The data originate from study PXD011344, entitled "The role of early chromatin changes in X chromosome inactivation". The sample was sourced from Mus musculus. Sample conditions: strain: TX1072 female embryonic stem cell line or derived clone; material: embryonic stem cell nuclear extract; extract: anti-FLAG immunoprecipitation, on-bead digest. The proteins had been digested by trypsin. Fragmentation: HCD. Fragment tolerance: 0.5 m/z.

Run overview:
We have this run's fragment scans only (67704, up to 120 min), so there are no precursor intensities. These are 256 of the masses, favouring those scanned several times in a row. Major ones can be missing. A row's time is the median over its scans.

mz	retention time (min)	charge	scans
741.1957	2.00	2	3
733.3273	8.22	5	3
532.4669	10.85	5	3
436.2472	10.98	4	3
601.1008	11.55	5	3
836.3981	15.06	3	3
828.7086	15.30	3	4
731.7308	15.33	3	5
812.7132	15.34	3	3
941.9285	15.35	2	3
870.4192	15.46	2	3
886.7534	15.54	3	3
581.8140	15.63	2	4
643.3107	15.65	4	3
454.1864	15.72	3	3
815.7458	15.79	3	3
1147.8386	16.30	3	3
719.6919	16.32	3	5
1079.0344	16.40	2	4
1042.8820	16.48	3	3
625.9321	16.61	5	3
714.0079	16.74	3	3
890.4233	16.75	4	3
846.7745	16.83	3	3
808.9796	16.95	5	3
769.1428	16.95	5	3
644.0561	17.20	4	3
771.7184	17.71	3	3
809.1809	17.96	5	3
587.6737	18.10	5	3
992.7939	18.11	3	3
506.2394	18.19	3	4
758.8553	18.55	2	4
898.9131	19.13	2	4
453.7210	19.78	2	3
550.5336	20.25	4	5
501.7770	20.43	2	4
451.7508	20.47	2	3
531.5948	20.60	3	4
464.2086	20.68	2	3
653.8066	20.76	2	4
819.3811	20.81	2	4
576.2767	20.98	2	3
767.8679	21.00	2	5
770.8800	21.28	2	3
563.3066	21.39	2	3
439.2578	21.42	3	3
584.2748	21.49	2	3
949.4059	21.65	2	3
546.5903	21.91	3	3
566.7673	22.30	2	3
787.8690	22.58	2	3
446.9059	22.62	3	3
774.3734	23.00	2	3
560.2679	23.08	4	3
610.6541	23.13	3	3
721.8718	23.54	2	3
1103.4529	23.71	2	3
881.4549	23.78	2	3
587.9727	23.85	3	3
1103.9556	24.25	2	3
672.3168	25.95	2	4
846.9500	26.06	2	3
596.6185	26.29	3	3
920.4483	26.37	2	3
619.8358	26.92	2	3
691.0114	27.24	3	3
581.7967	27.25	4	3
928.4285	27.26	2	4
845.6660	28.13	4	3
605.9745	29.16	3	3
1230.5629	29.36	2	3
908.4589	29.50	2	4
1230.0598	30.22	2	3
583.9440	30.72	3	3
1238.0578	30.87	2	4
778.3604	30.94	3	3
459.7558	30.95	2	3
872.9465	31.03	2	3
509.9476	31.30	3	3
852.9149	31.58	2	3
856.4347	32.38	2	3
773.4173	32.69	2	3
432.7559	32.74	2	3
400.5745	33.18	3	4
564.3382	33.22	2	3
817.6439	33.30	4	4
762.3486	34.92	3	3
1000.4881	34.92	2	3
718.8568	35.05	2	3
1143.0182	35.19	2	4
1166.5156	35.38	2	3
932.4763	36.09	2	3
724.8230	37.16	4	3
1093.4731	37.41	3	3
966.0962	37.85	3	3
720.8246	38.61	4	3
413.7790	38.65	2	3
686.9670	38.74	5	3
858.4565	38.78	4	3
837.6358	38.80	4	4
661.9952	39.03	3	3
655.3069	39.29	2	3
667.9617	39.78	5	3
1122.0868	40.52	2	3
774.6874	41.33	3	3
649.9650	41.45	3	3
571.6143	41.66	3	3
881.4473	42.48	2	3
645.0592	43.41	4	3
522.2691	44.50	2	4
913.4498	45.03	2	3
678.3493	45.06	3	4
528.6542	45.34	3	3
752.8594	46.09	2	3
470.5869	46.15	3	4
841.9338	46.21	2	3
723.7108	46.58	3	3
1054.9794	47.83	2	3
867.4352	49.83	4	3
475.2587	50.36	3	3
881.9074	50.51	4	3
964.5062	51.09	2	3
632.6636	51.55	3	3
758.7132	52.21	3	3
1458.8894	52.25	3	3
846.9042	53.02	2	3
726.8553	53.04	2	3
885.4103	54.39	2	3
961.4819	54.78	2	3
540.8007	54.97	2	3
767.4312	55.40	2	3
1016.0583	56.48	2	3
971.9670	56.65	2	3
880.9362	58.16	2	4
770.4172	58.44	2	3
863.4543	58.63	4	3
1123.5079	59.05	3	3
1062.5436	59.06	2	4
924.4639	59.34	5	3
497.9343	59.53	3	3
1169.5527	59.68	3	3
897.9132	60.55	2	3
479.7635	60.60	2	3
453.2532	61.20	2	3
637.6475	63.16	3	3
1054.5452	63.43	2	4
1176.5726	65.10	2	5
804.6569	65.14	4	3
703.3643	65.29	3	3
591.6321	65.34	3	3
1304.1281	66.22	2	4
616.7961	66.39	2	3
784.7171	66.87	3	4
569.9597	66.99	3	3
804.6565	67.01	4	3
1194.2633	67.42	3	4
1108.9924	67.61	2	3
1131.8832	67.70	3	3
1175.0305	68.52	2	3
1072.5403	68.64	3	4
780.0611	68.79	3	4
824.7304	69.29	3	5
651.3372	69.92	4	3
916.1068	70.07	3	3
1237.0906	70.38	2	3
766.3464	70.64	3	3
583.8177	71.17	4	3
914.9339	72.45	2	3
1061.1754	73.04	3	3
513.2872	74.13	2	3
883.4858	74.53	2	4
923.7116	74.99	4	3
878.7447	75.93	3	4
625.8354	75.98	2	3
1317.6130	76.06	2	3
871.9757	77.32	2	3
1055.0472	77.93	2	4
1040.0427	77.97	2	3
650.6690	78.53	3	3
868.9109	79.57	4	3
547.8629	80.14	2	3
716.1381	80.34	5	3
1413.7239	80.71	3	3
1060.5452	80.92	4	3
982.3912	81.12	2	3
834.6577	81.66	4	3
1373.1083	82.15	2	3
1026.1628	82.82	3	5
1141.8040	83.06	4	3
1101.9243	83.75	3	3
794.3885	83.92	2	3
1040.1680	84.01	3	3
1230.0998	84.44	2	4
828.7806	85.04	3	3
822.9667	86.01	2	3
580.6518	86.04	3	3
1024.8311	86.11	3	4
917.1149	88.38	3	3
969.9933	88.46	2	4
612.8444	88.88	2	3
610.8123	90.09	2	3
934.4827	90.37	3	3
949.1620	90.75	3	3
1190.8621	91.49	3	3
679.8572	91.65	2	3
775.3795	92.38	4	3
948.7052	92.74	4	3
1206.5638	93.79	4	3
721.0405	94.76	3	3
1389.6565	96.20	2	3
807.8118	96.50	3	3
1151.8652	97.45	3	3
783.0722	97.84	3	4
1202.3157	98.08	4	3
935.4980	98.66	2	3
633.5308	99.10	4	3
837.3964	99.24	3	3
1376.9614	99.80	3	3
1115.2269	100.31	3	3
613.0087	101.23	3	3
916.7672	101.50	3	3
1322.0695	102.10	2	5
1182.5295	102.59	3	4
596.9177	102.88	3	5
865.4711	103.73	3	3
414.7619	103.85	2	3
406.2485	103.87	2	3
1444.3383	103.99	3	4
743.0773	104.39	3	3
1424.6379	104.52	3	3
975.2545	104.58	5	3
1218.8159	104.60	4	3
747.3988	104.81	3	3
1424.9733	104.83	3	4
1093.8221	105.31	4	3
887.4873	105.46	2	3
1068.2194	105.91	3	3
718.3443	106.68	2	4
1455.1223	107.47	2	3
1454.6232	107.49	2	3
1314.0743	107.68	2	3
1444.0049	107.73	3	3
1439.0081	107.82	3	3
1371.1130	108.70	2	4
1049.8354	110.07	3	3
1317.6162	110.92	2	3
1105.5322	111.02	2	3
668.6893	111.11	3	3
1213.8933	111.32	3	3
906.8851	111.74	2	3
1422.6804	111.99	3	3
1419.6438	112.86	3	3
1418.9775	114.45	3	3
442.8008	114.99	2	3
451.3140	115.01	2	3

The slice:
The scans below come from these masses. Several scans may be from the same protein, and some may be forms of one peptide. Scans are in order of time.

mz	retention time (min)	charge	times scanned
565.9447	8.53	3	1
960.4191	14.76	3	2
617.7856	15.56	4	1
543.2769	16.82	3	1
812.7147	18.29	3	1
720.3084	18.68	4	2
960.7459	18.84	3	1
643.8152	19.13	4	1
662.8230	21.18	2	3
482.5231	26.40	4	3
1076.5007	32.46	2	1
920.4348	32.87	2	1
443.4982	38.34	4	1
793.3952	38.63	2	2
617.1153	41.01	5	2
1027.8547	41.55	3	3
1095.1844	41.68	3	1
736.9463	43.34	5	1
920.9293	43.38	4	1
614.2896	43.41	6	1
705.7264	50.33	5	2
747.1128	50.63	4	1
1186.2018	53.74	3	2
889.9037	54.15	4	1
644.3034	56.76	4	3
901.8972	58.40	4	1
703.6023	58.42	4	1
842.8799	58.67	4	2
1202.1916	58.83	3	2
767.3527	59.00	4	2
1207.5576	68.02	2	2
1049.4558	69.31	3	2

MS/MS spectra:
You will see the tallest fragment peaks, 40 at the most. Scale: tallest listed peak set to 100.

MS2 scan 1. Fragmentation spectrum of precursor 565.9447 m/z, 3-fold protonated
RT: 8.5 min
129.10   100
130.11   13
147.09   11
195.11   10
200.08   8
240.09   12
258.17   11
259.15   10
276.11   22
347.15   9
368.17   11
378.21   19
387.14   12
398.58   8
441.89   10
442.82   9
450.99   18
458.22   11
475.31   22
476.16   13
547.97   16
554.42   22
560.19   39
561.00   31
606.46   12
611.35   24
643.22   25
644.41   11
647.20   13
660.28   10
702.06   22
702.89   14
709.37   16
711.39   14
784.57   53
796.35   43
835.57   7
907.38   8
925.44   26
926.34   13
Peak assignments:
129.10: y1-H2O
147.09: y1
276.11: b2
378.21: y3
387.14: b3-NH3
398.58: y7^2+
441.89: b8-H2O^2+
450.99: b8^2+
458.22: b4-NH3
475.31: b4
560.19: parent-H2O^3+
606.46: y5
611.35: y11^2+
647.20: y12^2+
660.28: b12^2+
709.37: y6
784.57: y14^2+
796.35: y7
907.38: y8-H2O
925.44: y8
926.34: y8 M+1
Putative peptide: KFQAPAKESCVECQK
How sure: confident, 99%

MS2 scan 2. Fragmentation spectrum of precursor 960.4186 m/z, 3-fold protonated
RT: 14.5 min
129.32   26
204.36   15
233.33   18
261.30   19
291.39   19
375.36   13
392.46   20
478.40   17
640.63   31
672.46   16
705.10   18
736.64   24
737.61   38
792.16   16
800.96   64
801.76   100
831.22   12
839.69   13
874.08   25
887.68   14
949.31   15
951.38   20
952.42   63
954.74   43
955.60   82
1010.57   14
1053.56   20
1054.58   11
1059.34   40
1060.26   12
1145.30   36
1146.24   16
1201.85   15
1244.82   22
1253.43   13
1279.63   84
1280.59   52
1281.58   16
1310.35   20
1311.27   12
Peak assignments:
129.32: y1-H2O
204.36: y2
233.33: a2
261.30: b2
291.39: y3
375.36: b3
392.46: y4
478.40: b4
640.63: y12^2+
672.46: b12^2+ or b18^3+
736.64: y7
792.16: b14-H2O^2+
800.96: b14^2+
874.08: y24^3+
952.42: y9
954.74: parent-H2O^3+
955.60: b17-H2O^2+
1053.56: y10
1054.58: y10 M+1
1059.34: y19^2+
1145.30: y21^2+
1201.85: y22^2+
1253.43: y23^2+
1279.63: y12
1280.59: y12 M+1
1310.35: y24^2+
Putative peptide: MENCLGDSRHEAEKPETSENTETSGK
How sure: confident, 99%

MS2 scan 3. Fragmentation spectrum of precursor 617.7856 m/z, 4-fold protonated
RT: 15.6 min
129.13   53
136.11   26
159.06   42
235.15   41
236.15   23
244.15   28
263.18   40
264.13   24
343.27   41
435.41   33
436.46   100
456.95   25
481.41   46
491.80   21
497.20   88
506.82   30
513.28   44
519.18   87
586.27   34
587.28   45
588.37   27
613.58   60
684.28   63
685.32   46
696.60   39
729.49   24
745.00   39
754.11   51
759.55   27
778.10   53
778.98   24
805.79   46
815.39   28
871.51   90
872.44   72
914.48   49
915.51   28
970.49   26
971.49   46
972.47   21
Peak assignments:
129.13: y1-H2O
159.06: imm W
343.27: y6^2+
435.41: y12^3+
436.46: y8^2+
519.18: y15^3+
613.58: parent-H2O^4+
696.60: b12^2+
729.49: y14^2+
778.10: y15^2+
815.39: b6
871.51: y8
914.48: b7
915.51: b7 M+1
Putative peptide: WEQKENVPPGPEAC(+31.99)SVHQEGSK
How sure: doubtful, 35%
Alternatives: something unlisted (leaning, 65%)

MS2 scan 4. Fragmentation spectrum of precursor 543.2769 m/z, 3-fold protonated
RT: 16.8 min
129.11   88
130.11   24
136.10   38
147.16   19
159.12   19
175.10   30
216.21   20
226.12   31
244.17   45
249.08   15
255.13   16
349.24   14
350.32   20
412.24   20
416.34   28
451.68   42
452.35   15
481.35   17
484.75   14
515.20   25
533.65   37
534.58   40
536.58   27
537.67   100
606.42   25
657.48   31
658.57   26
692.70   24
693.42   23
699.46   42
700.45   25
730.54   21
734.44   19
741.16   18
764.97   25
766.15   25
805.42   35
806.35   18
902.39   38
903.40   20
Peak assignments:
129.11: y1-H2O
147.16: y1
159.12: imm W
175.10: y3^2+
349.24: y3
412.24: b4 or b7^2+
451.68: y8^2+
481.35: y12^3+
537.67: parent-H2O^3+
657.48: y11^2+
741.16: b13^2+
764.97: y13^2+
805.42: y7
806.35: y7 M+1
902.39: y8
903.40: y8 M+1
Putative peptide: VSKPKWPPEDDVCK
How sure: confident, 99%

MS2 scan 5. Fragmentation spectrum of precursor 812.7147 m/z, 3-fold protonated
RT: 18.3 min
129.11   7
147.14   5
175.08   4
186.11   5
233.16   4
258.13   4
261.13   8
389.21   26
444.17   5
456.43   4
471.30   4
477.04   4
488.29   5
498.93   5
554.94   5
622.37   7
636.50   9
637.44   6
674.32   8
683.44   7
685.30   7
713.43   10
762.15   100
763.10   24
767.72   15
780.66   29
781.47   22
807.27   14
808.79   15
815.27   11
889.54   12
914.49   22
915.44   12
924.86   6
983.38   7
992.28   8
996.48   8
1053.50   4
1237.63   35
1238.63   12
Peak assignments:
129.11: y1-H2O
147.14: y1
444.17: b3
554.94: b9^2+
622.37: y18^3+
636.50: y12^2+
683.44: b5-H2O
685.30: y6
713.43: y14^2+
762.15: y15^2+
815.27: b6
914.49: b7
915.44: b7 M+1
983.38: a8
Putative peptide: WEQKENVPPGPEACSVHQEGSK
How sure: fairly confident, 90%

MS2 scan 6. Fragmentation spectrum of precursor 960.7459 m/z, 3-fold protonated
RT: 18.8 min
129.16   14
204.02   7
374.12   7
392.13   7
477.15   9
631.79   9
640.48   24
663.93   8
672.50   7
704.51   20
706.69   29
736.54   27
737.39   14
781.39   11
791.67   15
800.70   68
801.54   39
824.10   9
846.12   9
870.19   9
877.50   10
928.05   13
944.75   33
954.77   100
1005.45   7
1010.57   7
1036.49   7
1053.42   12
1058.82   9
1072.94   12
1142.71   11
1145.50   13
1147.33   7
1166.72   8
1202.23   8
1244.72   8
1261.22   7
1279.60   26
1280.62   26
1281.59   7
Peak assignments:
129.16: y1-H2O
204.02: y2
374.12: y4-H2O
392.13: y4
477.15: y9^2+
640.48: y12^2+
704.51: y13^2+
706.69: y19^3+
736.54: y7
954.77: parent-H2O^3+
1036.49: y10-NH3
1053.42: y10
1058.82: y19^2+
1072.94: b19^2+
1145.50: y21^2+
1279.60: y12
1280.62: y12 M+1
Putative peptide: MEN(+0.98)CLGDSRHEAEKPETSENTETSGK
How sure: doubtful, 20%
Alternatives: MENCLGDSR(+0.98)HEAEKPETSENTETSGK (doubtful, 5%); something unlisted (leaning, 75%)
Too few site-determining ions to place the modification firmly.

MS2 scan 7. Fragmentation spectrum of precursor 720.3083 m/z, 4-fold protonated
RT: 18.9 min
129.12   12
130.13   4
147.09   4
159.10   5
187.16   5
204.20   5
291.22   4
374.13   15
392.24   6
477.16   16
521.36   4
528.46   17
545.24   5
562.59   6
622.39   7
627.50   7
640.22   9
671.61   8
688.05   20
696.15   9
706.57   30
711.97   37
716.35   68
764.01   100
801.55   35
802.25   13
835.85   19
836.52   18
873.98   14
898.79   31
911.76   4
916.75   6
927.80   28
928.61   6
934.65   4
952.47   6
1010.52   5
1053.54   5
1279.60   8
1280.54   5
Relative to scan 2, this peptide measures about 1.03 Da lighter. The peaks in common include that scan's y2, y3, y4, y9, y10, y12 and y12^2+.
Peak assignments:
129.12: y1-H2O
147.09: y1
187.16: y2-NH3
204.20: y2
291.22: y3
374.13: b3
392.24: y4
477.16: b4
521.36: y5
622.39: y6
640.22: y12^2+
696.15: y13-NH3^2+
706.57: y19^3+
764.01: y21^3+
801.55: y22^3+
835.85: y23^3+
952.47: y9
1053.54: y10
1279.60: y12
1280.54: y12 M+1
Putative peptide: M(+15.99)EN(-17.03)CLGDSRHEAEKPETSENTETSGK
How sure: leaning, 70%
Alternatives: something unlisted (doubtful, 30%)

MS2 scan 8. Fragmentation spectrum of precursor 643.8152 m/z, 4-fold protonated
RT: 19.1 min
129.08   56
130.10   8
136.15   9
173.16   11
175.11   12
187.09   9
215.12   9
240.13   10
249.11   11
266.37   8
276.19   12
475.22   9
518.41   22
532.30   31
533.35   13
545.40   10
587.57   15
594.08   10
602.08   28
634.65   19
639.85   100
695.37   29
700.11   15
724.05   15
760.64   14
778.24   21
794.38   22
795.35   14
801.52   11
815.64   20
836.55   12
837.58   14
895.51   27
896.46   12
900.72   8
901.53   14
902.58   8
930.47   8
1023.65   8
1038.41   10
Relative to scan 1, this peptide measures about 876.42 Da heavier. The peaks in common include scan 1's b2 and b4. Shifted by that mass: that scan's y1 to 1023.65 (y8 here).
Peak assignments:
136.15: imm Y
175.11: y1
276.19: b2
475.22: b4
532.30: y4
533.35: y4 M+1
695.37: y5
700.11: y18^3+
724.05: y19^3+
794.38: y6
795.35: y6 M+1
815.64: y21^3+
895.51: y7
896.46: y7 M+1
900.72: b8
901.53: y15^2+
930.47: b17-H2O^2+
1023.65: y8
Putative peptide: KFQAPAKESCVECQKTVYPMER
How sure: confident, 99%

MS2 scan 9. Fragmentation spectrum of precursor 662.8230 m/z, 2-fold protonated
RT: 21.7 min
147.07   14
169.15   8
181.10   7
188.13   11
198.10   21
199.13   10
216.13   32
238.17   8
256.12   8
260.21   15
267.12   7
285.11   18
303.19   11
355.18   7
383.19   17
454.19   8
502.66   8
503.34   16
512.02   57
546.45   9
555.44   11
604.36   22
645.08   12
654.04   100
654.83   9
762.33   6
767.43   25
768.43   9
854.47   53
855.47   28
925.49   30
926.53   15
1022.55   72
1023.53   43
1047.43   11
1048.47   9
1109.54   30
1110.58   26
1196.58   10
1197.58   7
Peak assignments:
147.07: y1
188.13: a2
198.10: b2-H2O
216.13: b2
260.21: y2
285.11: b3-H2O
303.19: b3
383.19: b4-NH3
454.19: b5-NH3
503.34: y4
512.02: y9^2+
546.45: y10-H2O^2+
555.44: y10^2+
604.36: y5
654.04: parent-H2O^2+
767.43: y6
768.43: y6 M+1
854.47: y7
855.47: y7 M+1
925.49: y8
926.53: y8 M+1
1022.55: y9
1023.53: y9 M+1
1047.43: b10-H2O
1109.54: y10
1110.58: y10 M+1
1196.58: y11
1197.58: y11 M+1
Putative peptide: QSSPASYTNELK
How sure: confident, 99%

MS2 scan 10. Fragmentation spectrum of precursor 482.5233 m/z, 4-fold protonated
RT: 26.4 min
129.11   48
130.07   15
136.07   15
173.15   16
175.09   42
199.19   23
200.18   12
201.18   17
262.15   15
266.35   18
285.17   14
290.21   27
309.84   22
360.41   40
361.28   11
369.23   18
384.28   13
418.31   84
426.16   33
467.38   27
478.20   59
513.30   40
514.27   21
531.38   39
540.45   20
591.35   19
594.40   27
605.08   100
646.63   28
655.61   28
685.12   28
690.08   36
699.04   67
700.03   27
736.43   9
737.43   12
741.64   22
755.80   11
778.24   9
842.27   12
Peak assignments:
129.11: a1
136.07: b2^2+
175.09: y1
266.35: y4^2+
290.21: y2
309.84: y5^2+
360.41: y6^2+
384.28: b3
418.31: y3
478.20: parent-H2O^4+
513.30: b4
531.38: y4
540.45: b9^2+
591.35: y15^3+
605.08: b10^2+
646.63: b11-H2O^2+
655.61: b11^2+
690.08: b12-H2O^2+
699.04: b12^2+
755.80: b13^2+
Putative peptide: RNLELPRLSETSIKDR
How sure: confident, 99%

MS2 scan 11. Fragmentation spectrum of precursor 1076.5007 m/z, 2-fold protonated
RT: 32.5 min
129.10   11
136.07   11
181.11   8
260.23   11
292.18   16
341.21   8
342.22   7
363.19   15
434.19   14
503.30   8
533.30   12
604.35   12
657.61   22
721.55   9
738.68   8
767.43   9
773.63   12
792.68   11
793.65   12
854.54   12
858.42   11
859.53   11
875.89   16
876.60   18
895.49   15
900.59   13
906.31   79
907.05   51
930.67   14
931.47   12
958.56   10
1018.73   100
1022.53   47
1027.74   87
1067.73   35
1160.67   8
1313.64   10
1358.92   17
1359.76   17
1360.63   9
Relative to scan 9, this peptide measures about 827.36 Da heavier. Recurring here: that scan's y2, y4, y5, y6, y7 and y9.
Peak assignments:
129.10: y1-H2O
260.23: y2
292.18: b2
363.19: b3
434.19: b4
503.30: y4
533.30: b5
604.35: y5
767.43: y6
854.54: y7
858.42: b8-H2O
876.60: b8
895.49: y16^2+
1022.53: y9
1027.74: parent-H3PO4^2+
1067.73: parent-H2O^2+
Putative peptide: YQAAVSKQSS(+79.97)PASYTNELK
How sure: leaning, 75%
Alternatives: YQAAVSKQS(+79.97)SPASYTNELK (doubtful, 20%)
Too few site-determining ions to place the modification firmly.

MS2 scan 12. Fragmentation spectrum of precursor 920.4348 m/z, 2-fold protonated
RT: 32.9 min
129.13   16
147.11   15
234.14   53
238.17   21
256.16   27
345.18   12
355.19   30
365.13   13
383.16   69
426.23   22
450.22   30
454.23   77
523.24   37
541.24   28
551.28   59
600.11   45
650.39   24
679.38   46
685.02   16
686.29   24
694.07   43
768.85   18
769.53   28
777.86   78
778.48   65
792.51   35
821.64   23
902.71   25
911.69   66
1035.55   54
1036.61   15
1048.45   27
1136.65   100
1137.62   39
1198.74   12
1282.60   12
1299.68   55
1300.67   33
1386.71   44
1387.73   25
Peak assignments:
129.13: y1-H2O
147.11: y1
234.14: y2
345.18: y3-H2O
355.19: a4
365.13: b4-H2O
383.16: b4
426.23: a5
450.22: y4
454.23: b5
523.24: b6-H2O
541.24: b6
551.28: y5
650.39: y11^2+
679.38: y6
685.02: y12-H2O^2+
686.29: b7-H2O
694.07: y12^2+
768.85: y14-H2O^2+
777.86: y14^2+
792.51: y7
821.64: y15^2+
911.69: parent-H2O^2+
1035.55: y9
1036.61: y9 M+1
1048.45: b10
1136.65: y10
1137.62: y10 M+1
1282.60: y11-NH3
1299.68: y11
1300.67: y11 M+1
1386.71: y12
1387.73: y12 M+1
Putative peptide: (-17.03)-QSSPASYTNELKTSESK
How sure: confident, 99%

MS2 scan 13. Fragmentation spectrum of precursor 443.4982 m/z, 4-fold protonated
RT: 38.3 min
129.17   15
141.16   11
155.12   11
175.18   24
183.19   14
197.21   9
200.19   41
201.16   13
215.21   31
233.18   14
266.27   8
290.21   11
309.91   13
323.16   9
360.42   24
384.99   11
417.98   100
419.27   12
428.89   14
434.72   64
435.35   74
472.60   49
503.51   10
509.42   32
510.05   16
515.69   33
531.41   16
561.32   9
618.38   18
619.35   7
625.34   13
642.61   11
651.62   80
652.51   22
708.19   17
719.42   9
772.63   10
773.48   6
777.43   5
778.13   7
Against scan 10, the neutral mass is about 156.10 Da lighter. Recurring here: scan 10's y1, y2, y3, y4, y4^2+, y5^2+ and y6^2+.
Peak assignments:
175.18: y1
200.19: a2
266.27: y4^2+
290.21: y2
309.91: y5^2+
360.42: y6^2+
417.98: y3
434.72: y11^3+
472.60: y12^3+
515.69: y13^3+
531.41: y4
618.38: y5
619.35: y5 M+1
651.62: y11^2+
708.19: y12^2+
719.42: y6
772.63: y13^2+
Putative peptide: NLELPRLSETSIKDR
How sure: confident, 99%

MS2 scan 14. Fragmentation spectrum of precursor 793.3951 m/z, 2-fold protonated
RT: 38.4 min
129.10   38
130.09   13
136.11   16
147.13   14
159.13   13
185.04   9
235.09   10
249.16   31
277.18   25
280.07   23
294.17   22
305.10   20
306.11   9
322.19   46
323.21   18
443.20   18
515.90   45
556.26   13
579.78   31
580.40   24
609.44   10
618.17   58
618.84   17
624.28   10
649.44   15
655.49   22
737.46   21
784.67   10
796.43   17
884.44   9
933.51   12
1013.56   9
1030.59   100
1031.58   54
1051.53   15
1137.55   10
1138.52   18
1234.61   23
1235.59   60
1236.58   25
Peak assignments:
129.10: y1-H2O
136.11: imm Y
147.13: y1
249.16: a2
277.18: b2
294.17: y2
515.90: y8^2+
556.26: b4
579.78: y9^2+
649.44: y5
655.49: y10^2+
784.67: parent-H2O^2+
796.43: y6
933.51: y7
1013.56: y8-NH3
1030.59: y8
1031.58: y8 M+1
1051.53: b8
Putative peptide: IYC(+47.98)KPHFNQLFK
How sure: fairly confident, 90%

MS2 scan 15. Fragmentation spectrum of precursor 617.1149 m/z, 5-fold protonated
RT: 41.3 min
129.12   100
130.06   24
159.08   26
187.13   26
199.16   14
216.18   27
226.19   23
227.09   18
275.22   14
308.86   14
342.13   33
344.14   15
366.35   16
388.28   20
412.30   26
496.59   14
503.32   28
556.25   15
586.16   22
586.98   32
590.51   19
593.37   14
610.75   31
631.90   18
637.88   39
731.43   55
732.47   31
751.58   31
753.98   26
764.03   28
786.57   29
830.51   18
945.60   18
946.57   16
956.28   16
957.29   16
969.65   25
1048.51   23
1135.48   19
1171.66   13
Peak assignments:
129.12: y1-H2O
159.08: imm W
187.13: b2
275.22: y2
308.86: y5^2+
366.35: y6^2+
388.28: y3
412.30: b4
503.32: y4
637.88: b17^3+
731.43: y6
732.47: y6 M+1
751.58: b20^3+
753.98: y20^3+
830.51: y7
945.60: y8
956.28: b17^2+
1171.66: y10
Putative peptide: VSKPKWPPEDDVCKTEAPEDVDLDLKK
How sure: fairly confident, 90%

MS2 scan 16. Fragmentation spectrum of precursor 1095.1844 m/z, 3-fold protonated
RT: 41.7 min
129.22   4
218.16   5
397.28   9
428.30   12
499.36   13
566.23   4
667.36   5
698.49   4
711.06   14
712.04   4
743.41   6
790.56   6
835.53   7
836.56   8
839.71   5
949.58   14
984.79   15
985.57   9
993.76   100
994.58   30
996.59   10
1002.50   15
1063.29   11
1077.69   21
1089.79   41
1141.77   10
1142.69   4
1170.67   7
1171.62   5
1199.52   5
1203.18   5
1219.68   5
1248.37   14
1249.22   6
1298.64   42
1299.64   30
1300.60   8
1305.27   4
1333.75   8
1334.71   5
Peak assignments:
129.22: y1-H2O
218.16: y2
428.30: y4
499.36: y5
667.36: y13^2+
698.49: b13^2+
711.06: y14^2+
743.41: y7
993.76: y20^2+
1002.50: b9
1141.77: y23^2+
1170.67: b11
1171.62: b11 M+1
1248.37: y25^2+
1298.64: b12
1299.64: b12 M+1
1333.75: y13
1334.71: y13 M+1
Putative peptide: SDNEETLGRPAQPPNAGESPHSP(+15.99)GVEDAPIAK
How sure: doubtful, 25%
Alternatives: SDNEETLGRPAQPPNAGESPH(+15.99)SPGVEDAPIAK (doubtful, 10%); SDNEETLGRPAQPPNAGESP(+15.99)HSPGVEDAPIAK (doubtful, 5%); something unlisted (tentative, 60%)
Too few site-determining ions to place the modification firmly.

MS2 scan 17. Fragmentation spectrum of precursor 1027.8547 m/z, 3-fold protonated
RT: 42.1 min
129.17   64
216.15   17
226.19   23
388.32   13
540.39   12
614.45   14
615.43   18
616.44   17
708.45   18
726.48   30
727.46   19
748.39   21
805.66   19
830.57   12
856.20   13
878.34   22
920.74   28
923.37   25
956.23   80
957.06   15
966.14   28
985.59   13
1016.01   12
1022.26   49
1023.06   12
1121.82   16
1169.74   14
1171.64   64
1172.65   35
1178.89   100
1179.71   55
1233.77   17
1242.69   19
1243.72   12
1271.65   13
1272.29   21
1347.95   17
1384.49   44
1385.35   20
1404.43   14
Same neutral mass as scan 15, in a different charge state. Shared peaks include scan 15's b17^2+, y3, y7 and y10.
Peak assignments:
129.17: y1-H2O
388.32: y3
540.39: b5
616.44: y5
708.45: b6-H2O
726.48: b6
805.66: b14^2+
830.57: y7
856.20: b15^2+
920.74: b16^2+
923.37: y24^3+
956.23: b17^2+
966.14: y25^3+
1022.26: parent-H2O^3+
1169.74: y21-H2O^2+
1171.64: y10
1172.65: y10 M+1
1178.89: y21^2+
1233.77: b22^2+
1242.69: y11
1243.72: y11 M+1
1271.65: y22^2+
1347.95: b24^2+
1384.49: y24^2+
1404.43: b25^2+
Putative peptide: VSKPKWPPEDDVCKTEAPEDVDLDLKK
How sure: fairly confident, 90%

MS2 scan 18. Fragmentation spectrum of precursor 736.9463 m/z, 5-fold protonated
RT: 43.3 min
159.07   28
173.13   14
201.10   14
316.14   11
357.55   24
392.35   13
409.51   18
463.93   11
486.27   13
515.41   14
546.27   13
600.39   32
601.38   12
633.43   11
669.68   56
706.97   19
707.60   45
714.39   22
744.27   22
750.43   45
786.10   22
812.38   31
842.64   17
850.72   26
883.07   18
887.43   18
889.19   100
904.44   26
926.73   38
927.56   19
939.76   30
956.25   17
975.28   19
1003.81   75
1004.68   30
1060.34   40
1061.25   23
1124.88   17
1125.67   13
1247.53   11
Peak assignments:
159.07: imm W
409.51: b7^2+
486.27: b4
546.27: y9^2+
600.39: b5
601.38: b5 M+1
633.43: y5
669.68: y19^3+
714.39: b6
750.43: y21^3+
786.10: y14^2+
812.38: y22^3+
842.64: y15^2+
850.72: y23^3+
887.43: b8-NH3
889.19: y24^3+
904.44: b8
926.73: y25^3+
939.76: y17^2+
975.28: y18^2+
1003.81: y19^2+
1060.34: y20^2+
1124.88: y21^2+
1247.53: b11
Putative peptide: RLSENNCSLDDWEIGAGHLSSSAFNSEKNESKR
How sure: confident, 99%

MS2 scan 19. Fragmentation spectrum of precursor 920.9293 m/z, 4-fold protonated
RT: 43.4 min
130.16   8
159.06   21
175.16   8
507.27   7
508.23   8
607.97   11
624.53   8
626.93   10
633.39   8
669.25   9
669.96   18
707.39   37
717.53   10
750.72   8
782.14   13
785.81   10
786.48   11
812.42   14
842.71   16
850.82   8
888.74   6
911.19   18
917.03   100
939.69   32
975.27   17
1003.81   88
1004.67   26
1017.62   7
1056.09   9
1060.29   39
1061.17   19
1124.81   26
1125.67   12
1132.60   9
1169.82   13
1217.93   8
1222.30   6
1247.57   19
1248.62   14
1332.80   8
The same neutral mass as scan 18, at another charge and at about the same time. Recurring here: scan 18's y17^2+, y18^2+, y19^2+, y20^2+, y21^2+, y22^3+, y23^3+ and y24^3+.
Peak assignments:
159.06: imm W
175.16: y1
607.97: y16^3+
624.53: b11^2+
626.93: y17^3+
633.39: y5
707.39: y20^3+
717.53: b12^2+
782.14: b13^2+
812.42: y22^3+
842.71: y15^2+
850.82: y23^3+
888.74: y24^3+
911.19: y16^2+
939.69: y17^2+
975.27: y18^2+
1003.81: y19^2+
1017.62: b9
1056.09: b19^2+
1060.29: y20^2+
1124.81: y21^2+
1132.60: b10
1169.82: b32^3+ or y32-H2O^3+
1217.93: y22^2+
1222.30: b23^2+
1247.57: b11
1248.62: b11 M+1
1332.80: y24^2+
Putative peptide: RLSENNCSLDDWEIGAGHLSSSAFNSEKNESKR
How sure: fairly confident, 90%

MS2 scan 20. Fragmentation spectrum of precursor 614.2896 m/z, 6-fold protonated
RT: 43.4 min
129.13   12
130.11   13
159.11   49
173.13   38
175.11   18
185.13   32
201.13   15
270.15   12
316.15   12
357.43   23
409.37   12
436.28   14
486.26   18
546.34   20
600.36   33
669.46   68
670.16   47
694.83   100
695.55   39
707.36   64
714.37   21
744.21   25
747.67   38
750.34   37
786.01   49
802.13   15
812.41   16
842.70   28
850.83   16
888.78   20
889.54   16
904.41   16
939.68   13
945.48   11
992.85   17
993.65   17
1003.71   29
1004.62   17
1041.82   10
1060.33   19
Same neutral mass as scan 18, at another charge and at about the same time. Recurring here: scan 18's y15^2+, y17^2+, y19^2+, y19^3+, y20^2+, y21^3+, y22^3+ and y24^3+.
Peak assignments:
129.13: a1
159.11: imm W
175.11: y1
270.15: b2
409.37: b7^2+
486.26: b4
546.34: y9^2+
600.36: b5
669.46: y19^3+
707.36: y20^3+
714.37: b6
750.34: y21^3+
786.01: y14^2+
812.41: y22^3+
842.70: y15^2+
888.78: y24^3+
904.41: b8
939.68: y17^2+
1003.71: y19^2+
1060.33: y20^2+
Putative peptide: RLSENNCSLDDWEIGAGHLSSSAFNSEKNESKR
How sure: confident, 99%

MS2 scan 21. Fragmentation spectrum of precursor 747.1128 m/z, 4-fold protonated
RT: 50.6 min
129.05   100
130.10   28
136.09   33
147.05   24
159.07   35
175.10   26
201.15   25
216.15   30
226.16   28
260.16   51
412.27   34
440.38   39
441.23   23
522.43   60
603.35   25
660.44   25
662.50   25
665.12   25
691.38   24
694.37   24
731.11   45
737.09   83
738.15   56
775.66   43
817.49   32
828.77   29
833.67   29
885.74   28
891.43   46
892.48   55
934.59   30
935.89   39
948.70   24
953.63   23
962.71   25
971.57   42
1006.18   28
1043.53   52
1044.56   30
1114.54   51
Peak assignments:
129.05: y1-H2O
147.05: y1
159.07: imm W
260.16: y2
412.27: b4
522.43: y9^2+ or b5-H2O
603.35: y5
737.09: y13^2+
817.49: y7
833.67: b22^3+
891.43: y23^3+
1043.53: y9
1044.56: y9 M+1
1114.54: y10
Putative peptide: VSKPKWPPEDDVC(+31.99)KTEAPEDVDLDLK
How sure: doubtful, 20%
Alternatives: VSKPKW(+31.99)PPEDDVCKTEAPEDVDLDLK (doubtful, 15%); something unlisted (leaning, 65%)
Too few site-determining ions to place the modification firmly.

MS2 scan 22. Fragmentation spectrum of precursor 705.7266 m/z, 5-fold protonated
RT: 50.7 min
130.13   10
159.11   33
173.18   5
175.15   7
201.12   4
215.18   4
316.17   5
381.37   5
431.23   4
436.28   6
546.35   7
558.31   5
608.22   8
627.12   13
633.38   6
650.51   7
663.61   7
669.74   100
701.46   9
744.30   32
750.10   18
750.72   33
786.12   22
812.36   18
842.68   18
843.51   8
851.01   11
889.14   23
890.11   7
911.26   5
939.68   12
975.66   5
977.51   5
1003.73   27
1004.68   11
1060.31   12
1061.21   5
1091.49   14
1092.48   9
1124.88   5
Against scan 19, this peptide measures about 156.09 Da lighter. Recurring here: that scan's y15^2+, y16^2+, y17^2+, y19^2+, y20^2+, y21^2+, y22^3+ and y24^3+.
Peak assignments:
159.11: imm W
173.18: a2
175.15: y1
201.12: b2
381.37: y6^2+
558.31: b5
633.38: y5
650.51: y18^3+
669.74: y19^3+
744.30: y6-NH3 or y21-H2O^3+
750.10: y21^3+
786.12: y14^2+
812.36: y22^3+
842.68: y15^2+
889.14: y24^3+
911.26: y16^2+
939.68: y17^2+
977.51: y8
1003.73: y19^2+
1060.31: y20^2+
1091.49: y9 or b10
1124.88: y21^2+
Putative peptide: LSENNCSLDDWEIGAGHLSSSAFNSEKNESKR
How sure: confident, 99%

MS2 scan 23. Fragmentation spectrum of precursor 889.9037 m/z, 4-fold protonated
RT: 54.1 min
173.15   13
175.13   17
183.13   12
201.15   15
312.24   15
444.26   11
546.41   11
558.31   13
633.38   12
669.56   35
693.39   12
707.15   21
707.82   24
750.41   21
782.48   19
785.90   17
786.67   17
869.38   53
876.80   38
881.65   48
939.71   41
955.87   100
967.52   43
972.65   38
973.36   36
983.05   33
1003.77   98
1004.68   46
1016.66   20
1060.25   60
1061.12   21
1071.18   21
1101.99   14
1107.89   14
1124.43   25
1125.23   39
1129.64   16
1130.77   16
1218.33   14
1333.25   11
Peak assignments:
173.15: a2
175.13: y1
183.13: b2-H2O
201.15: b2
312.24: b3-H2O
444.26: b4
546.41: y9^2+
558.31: b5
633.38: y5
669.56: y19^3+
693.39: b6
707.15: y20^3+
750.41: y21^3+
785.90: y14^2+
939.71: y17^2+
955.87: y26^3+
1003.77: y19^2+
1060.25: y20^2+
1124.43: b21^2+ or y21^2+
Putative peptide: LSENNC(+31.99)SLDDWEIGAGHLSSSAFNSEKNESKR
How sure: doubtful, 30%
Alternatives: LSENNCSLDDW(+31.99)EIGAGHLSSSAFNSEKNESKR (doubtful, 10%); something unlisted (tentative, 60%)
Too few site-determining ions to place the modification firmly.

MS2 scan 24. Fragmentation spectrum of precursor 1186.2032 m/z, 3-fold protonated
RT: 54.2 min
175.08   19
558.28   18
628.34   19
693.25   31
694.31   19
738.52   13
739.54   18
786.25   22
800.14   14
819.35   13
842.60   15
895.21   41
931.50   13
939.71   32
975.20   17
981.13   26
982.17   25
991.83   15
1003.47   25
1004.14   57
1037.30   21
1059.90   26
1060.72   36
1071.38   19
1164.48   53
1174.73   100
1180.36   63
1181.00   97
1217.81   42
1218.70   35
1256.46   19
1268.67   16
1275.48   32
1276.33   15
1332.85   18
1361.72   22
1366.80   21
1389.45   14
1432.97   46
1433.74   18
Peak assignments:
175.08: y1
558.28: b5
693.25: b6
786.25: y14^2+
842.60: y15^2+
939.71: y17^2+
975.20: y18^2+
1003.47: y19^2+
1037.30: b19^2+
1059.90: y20^2+
1180.36: parent-H2O^3+
1217.81: y22^2+
1275.48: y23^2+
1332.85: y24^2+
1389.45: y25^2+
1432.97: y26^2+
Putative peptide: LSENNC(+31.99)SLDDWEIGAGHLSSSAFNSEKNESKR
How sure: tentative, 40%
Alternatives: something unlisted (tentative, 60%)

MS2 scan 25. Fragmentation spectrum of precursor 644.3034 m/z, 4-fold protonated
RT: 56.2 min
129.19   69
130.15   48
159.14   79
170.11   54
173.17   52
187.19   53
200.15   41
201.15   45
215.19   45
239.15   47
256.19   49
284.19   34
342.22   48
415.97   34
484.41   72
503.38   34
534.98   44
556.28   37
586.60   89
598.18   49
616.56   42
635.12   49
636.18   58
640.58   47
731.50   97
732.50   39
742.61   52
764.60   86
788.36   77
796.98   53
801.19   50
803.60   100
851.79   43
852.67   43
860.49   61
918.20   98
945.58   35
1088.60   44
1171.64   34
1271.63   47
Relative to scan 15, this peptide measures about 507.35 Da lighter. Recurring here: that scan's y4, y6, y8 and y10.
Peak assignments:
129.19: y1-H2O
159.14: imm W
256.19: a2
284.19: b2
415.97: y7^2+
503.38: y4
616.56: y5
731.50: y6
732.50: y6 M+1
764.60: y20^3+
796.98: y21^3+
801.19: y14^2+
918.20: y16^2+
945.58: y8
1171.64: y10
Putative peptide: WPPEDDVC(+31.99)KTEAPEDVDLDLKK
How sure: leaning, 75%
Alternatives: something unlisted (doubtful, 25%)

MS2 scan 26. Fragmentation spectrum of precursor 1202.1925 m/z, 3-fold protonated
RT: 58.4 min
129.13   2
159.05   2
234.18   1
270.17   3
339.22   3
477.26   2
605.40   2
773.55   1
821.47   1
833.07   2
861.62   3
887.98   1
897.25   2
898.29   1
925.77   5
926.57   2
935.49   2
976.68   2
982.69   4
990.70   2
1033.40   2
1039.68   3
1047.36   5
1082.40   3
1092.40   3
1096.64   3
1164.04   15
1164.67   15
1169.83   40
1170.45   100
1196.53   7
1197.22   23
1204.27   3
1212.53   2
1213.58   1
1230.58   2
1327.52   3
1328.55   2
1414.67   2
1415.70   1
Peak assignments:
159.05: imm W
270.17: b2
339.22: b3-H3PO4
477.26: y4
605.40: y5
821.47: y7
833.07: y15^2+
861.62: y16^2+
925.77: y18^2+
935.49: y8
1039.68: b18^2+
1047.36: b19-H3PO4^2+
1082.40: y9
1169.83: parent-H3PO4^3+
1197.22: y22^2+
1212.53: b10
1213.58: b10 M+1
1414.67: y13
Putative peptide: RLS(+79.97)ENNCSLDDWEIGAGHLSSSAFNSEKNESK
How sure: leaning, 80%
Alternatives: RLSENNCS(+79.97)LDDWEIGAGHLSSSAFNSEKNESK (doubtful, 15%)
Too few site-determining ions to place the modification firmly.

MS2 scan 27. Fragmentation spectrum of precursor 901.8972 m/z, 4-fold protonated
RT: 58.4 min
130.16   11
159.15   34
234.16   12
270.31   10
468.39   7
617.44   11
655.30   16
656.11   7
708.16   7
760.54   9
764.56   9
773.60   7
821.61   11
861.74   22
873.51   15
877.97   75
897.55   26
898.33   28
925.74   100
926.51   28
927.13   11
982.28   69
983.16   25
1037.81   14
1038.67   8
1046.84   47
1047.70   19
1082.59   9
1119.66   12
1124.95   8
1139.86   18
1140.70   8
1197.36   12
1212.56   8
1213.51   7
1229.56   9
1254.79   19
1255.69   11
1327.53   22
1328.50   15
Peak assignments:
130.16: y1-NH3
159.15: imm W
234.16: y2
270.31: b2
617.44: y18^3+
655.30: y19^3+ or b11-H2O^2+
764.56: y14^2+
821.61: y7
861.74: y16^2+
925.74: y18^2+
982.28: y19^2+
1046.84: y20^2+
1082.59: y9
1124.95: b30^3+
1139.86: y21^2+ or b20^2+
1197.36: y22^2+
1212.56: b10
1213.51: b10 M+1
1229.56: b11-H3PO4
1254.79: y23^2+
1327.53: b11 or y12
Putative peptide: RLS(+79.97)ENNCSLDDWEIGAGHLSSSAFNSEKNESK
How sure: tentative, 60%
Alternatives: RLSENNCS(+79.97)LDDWEIGAGHLSSSAFNSEKNESK (doubtful, 25%); something unlisted (doubtful, 15%)
Too few site-determining ions to place the modification firmly.

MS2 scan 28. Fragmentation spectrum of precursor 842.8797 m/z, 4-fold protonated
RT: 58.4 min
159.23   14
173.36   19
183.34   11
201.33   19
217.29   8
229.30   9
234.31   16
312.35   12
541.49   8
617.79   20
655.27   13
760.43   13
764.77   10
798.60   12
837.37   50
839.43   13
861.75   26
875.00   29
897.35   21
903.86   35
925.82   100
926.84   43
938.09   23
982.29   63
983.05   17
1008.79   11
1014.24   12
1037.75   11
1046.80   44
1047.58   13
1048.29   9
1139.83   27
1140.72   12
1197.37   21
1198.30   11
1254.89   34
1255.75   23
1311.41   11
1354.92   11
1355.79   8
Compared with scan 22, the neutral mass is about 156.11 Da lighter. Shared peaks include that scan's b2. Shifted by that mass, divided by the ion's charge: that scan's y15^2+ to 764.77 (y14^2+ here), y17^2+ to 861.75 (y16^2+ here), y19^2+ to 925.82 (y18^2+ here), y19^3+ to 617.79 (y18^3+ here), y20^2+ to 982.29 (y19^2+ here).
Peak assignments:
159.23: imm W
173.36: a2
183.34: b2-H2O
201.33: b2
217.29: y2-NH3
234.31: y2
312.35: b3-H2O
617.79: y18^3+
655.27: y19^3+
760.43: y21^3+ or b13^2+
764.77: y14^2+
798.60: y22^3+
861.75: y16^2+
897.35: y17^2+
903.86: y25^3+
925.82: y18^2+
938.09: y26^3+
982.29: y19^2+
1014.24: y28^3+
1037.75: y20-H2O^2+
1046.80: y20^2+
1139.83: y21^2+
1197.37: y22^2+
1254.89: y23^2+
1311.41: y24^2+
1354.92: y25^2+
Putative peptide: LSENNCSLDDWEIGAGHLSSSAFNSEKNESK
How sure: confident, 99%

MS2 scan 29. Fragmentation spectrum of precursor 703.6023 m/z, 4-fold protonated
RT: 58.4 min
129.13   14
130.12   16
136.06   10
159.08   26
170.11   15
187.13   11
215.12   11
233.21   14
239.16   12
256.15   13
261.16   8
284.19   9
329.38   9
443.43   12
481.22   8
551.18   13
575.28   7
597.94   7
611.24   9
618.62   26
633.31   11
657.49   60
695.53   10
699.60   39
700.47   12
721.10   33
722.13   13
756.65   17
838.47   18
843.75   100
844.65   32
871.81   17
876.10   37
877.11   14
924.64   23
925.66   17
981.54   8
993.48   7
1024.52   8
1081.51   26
Peak assignments:
159.08: imm W
256.15: a2
284.19: b2
329.38: y5^2+
443.43: y7^2+
481.22: y12^3+
575.28: y15-H2O^3+
657.49: y5
721.10: y12^2+
756.65: y13^2+
843.75: y22^3+
871.81: y15^2+
876.10: y23^3+
Putative peptide: WPPEDDVCKTEAPEDVDLDLKKLR
How sure: fairly confident, 90%

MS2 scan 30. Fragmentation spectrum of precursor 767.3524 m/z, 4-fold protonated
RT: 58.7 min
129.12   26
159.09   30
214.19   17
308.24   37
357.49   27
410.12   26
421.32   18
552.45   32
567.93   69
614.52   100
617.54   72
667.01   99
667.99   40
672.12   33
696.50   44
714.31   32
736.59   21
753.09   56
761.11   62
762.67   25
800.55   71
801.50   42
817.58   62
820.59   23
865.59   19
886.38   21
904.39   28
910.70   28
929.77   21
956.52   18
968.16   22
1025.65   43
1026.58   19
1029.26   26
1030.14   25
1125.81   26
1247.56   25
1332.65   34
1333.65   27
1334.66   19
Compared with scan 19, this peptide measures about 614.31 Da lighter. The peaks in common include that scan's b11. Shifted by that mass, divided by the ion's charge: that scan's y19^2+ to 696.50 (y14^2+ here), y20^2+ to 753.09 (y15^2+ here), y22^2+ to 910.70 (y17^2+ here), y24^2+ to 1025.65 (y19^2+ here).
Peak assignments:
129.12: a1 or y1-H2O
159.09: imm W
357.49: b3
667.01: b18^3+
696.50: y14^2+
714.31: b6
753.09: y15^2+
762.67: b21^3+
817.58: y16^2+ or b7
886.38: b8-H2O
904.39: b8
910.70: y17^2+
956.52: y9
968.16: y18^2+
1025.65: y19^2+
1125.81: y21^2+
1247.56: b11
Putative peptide: RLSENNCSLDDWEIGAGHLSSSAFNSEK
How sure: fairly confident, 90%

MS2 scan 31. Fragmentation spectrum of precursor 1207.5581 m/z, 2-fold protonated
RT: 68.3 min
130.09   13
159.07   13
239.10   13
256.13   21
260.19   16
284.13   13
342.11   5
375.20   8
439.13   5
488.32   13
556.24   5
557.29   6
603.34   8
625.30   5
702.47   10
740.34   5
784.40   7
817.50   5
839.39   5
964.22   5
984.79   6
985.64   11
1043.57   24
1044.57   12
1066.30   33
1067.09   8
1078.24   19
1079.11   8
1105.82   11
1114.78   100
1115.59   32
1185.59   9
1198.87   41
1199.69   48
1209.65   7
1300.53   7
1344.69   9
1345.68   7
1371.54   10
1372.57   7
Peak assignments:
130.09: y1-NH3
256.13: a2
260.19: y2
284.13: b2
375.20: y3
488.32: y4
603.34: y5
625.30: b5
702.47: y6
740.34: b6
817.50: y7
839.39: b7
1043.57: y9
1044.57: y9 M+1
1066.30: y19^2+
1078.24: b19^2+
1114.78: y20^2+ or y10
1198.87: parent-H2O^2+
1300.53: b11
1344.69: y12
1345.68: y12 M+1
1371.54: b12
1372.57: b12 M+1
Putative peptide: WPPEDDVCKTEAPEDVDLDLK
How sure: confident, 99%

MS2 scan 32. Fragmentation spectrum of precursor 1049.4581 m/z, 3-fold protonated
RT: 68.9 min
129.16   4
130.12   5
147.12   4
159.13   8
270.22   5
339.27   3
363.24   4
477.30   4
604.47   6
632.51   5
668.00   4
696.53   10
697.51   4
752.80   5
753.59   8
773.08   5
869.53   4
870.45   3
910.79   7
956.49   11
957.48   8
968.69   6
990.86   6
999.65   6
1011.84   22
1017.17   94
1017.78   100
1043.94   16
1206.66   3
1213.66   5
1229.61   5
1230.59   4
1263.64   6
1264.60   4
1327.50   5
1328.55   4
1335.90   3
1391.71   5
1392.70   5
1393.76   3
Compared with scan 30, this peptide measures about 79.97 Da heavier. Recurring here: scan 30's y9, y14^2+ and y15^2+. Shifted by that mass: scan 30's b11 to 1327.50.
Peak assignments:
130.12: y1-NH3
147.12: y1
159.13: imm W
270.22: b2
339.27: b3-H3PO4
363.24: y3
477.30: y4
632.51: y12^2+
668.00: y13^2+
696.53: y14^2+
752.80: y15^2+
773.08: b13-H3PO4^2+
956.49: y9
957.48: y9 M+1
999.65: b9-H3PO4
1017.17: parent-H3PO4^3+
1206.66: y11
1229.61: b11-H3PO4
1230.59: b11-H3PO4 M+1
1263.64: y12
1264.60: y12 M+1
1327.50: b11
1328.55: b11 M+1
1391.71: y14
Putative peptide: RLS(+79.97)ENNCSLDDWEIGAGHLSSSAFNSEK
How sure: tentative, 50%
Alternatives: RLSENNCS(+79.97)LDDWEIGAGHLSSSAFNSEK (tentative, 40%)
Too few site-determining ions to place the modification firmly.

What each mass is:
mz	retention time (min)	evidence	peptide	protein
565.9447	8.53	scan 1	KFQAPAKESCVECQK	Lima1
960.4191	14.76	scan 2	MENCLGDSRHEAEKPETSENTETSGK	Lima1
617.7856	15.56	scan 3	WEQKENVPPGPEAC(+31.99)SVHQEGSK (only a guess)	Lima1, if the peptide is right
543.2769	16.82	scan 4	VSKPKWPPEDDVCK	Lima1
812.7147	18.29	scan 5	WEQKENVPPGPEACSVHQEGSK	Lima1
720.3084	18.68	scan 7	M(+15.99)EN(-17.03)CLGDSRHEAEKPETSENTETSGK (uncertain)	Lima1, if the peptide is right
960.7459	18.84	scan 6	MEN(+0.98)CLGDSRHEAEKPETSENTETSGK (only a guess)	Lima1, if the peptide is right
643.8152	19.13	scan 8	KFQAPAKESCVECQKTVYPMER	Lima1
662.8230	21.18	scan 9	QSSPASYTNELK	Lima1
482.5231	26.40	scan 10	RNLELPRLSETSIKDR	Lima1
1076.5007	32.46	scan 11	YQAAVSKQSS(+79.97)PASYTNELK (site uncertain)	Lima1
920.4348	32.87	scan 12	(-17.03)-QSSPASYTNELKTSESK	Lima1
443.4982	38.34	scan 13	NLELPRLSETSIKDR	Lima1
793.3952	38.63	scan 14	IYC(+47.98)KPHFNQLFK	Lima1
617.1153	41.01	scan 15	VSKPKWPPEDDVCKTEAPEDVDLDLKK	Lima1
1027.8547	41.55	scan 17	VSKPKWPPEDDVCKTEAPEDVDLDLKK	Lima1
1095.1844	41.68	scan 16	SDNEETLGRPAQPPNAGESPHSP(+15.99)GVEDAPIAK (only a guess)	Lima1, if the peptide is right
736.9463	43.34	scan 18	RLSENNCSLDDWEIGAGHLSSSAFNSEKNESKR	Lima1
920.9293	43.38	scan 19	RLSENNCSLDDWEIGAGHLSSSAFNSEKNESKR	Lima1
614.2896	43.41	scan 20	RLSENNCSLDDWEIGAGHLSSSAFNSEKNESKR	Lima1
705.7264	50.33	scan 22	LSENNCSLDDWEIGAGHLSSSAFNSEKNESKR	Lima1
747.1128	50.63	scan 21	VSKPKWPPEDDVC(+31.99)KTEAPEDVDLDLK (only a guess)	Lima1, if the peptide is right
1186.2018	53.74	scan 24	LSENNC(+31.99)SLDDWEIGAGHLSSSAFNSEKNESKR (only a guess)	Lima1, if the peptide is right
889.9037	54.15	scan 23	LSENNC(+31.99)SLDDWEIGAGHLSSSAFNSEKNESKR (only a guess)	Lima1, if the peptide is right
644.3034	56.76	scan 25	WPPEDDVC(+31.99)KTEAPEDVDLDLKK (uncertain)	Lima1, if the peptide is right
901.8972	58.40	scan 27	RLS(+79.97)ENNCSLDDWEIGAGHLSSSAFNSEKNESK (site uncertain)	Lima1
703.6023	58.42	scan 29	WPPEDDVCKTEAPEDVDLDLKKLR	Lima1
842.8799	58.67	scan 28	LSENNCSLDDWEIGAGHLSSSAFNSEKNESK	Lima1
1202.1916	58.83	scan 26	RLS(+79.97)ENNCSLDDWEIGAGHLSSSAFNSEKNESK (site uncertain)	Lima1
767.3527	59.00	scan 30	RLSENNCSLDDWEIGAGHLSSSAFNSEK	Lima1
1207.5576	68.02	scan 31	WPPEDDVCKTEAPEDVDLDLK	Lima1
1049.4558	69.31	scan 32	RLS(+79.97)ENNCSLDDWEIGAGHLSSSAFNSEK (site uncertain)	Lima1

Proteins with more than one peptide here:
- Scans 1, 2, 4, 5, 8, 9, 10, 11, 12, 13, 14, 15, 17, 18, 19, 20, 22, 26, 27, 28, 29, 30, 31 and 32: 19 peptides of LIM domain and actin-binding protein 1 (Lima1, Q9ERG0). These scans cover residues 161-186, 223-270, 274-297, 301-322, 379-400, 434-445 and 549-577 of its 753 residues. Scans 3, 6, 7, 16, 21, 23, 24 and 25 may belong here too.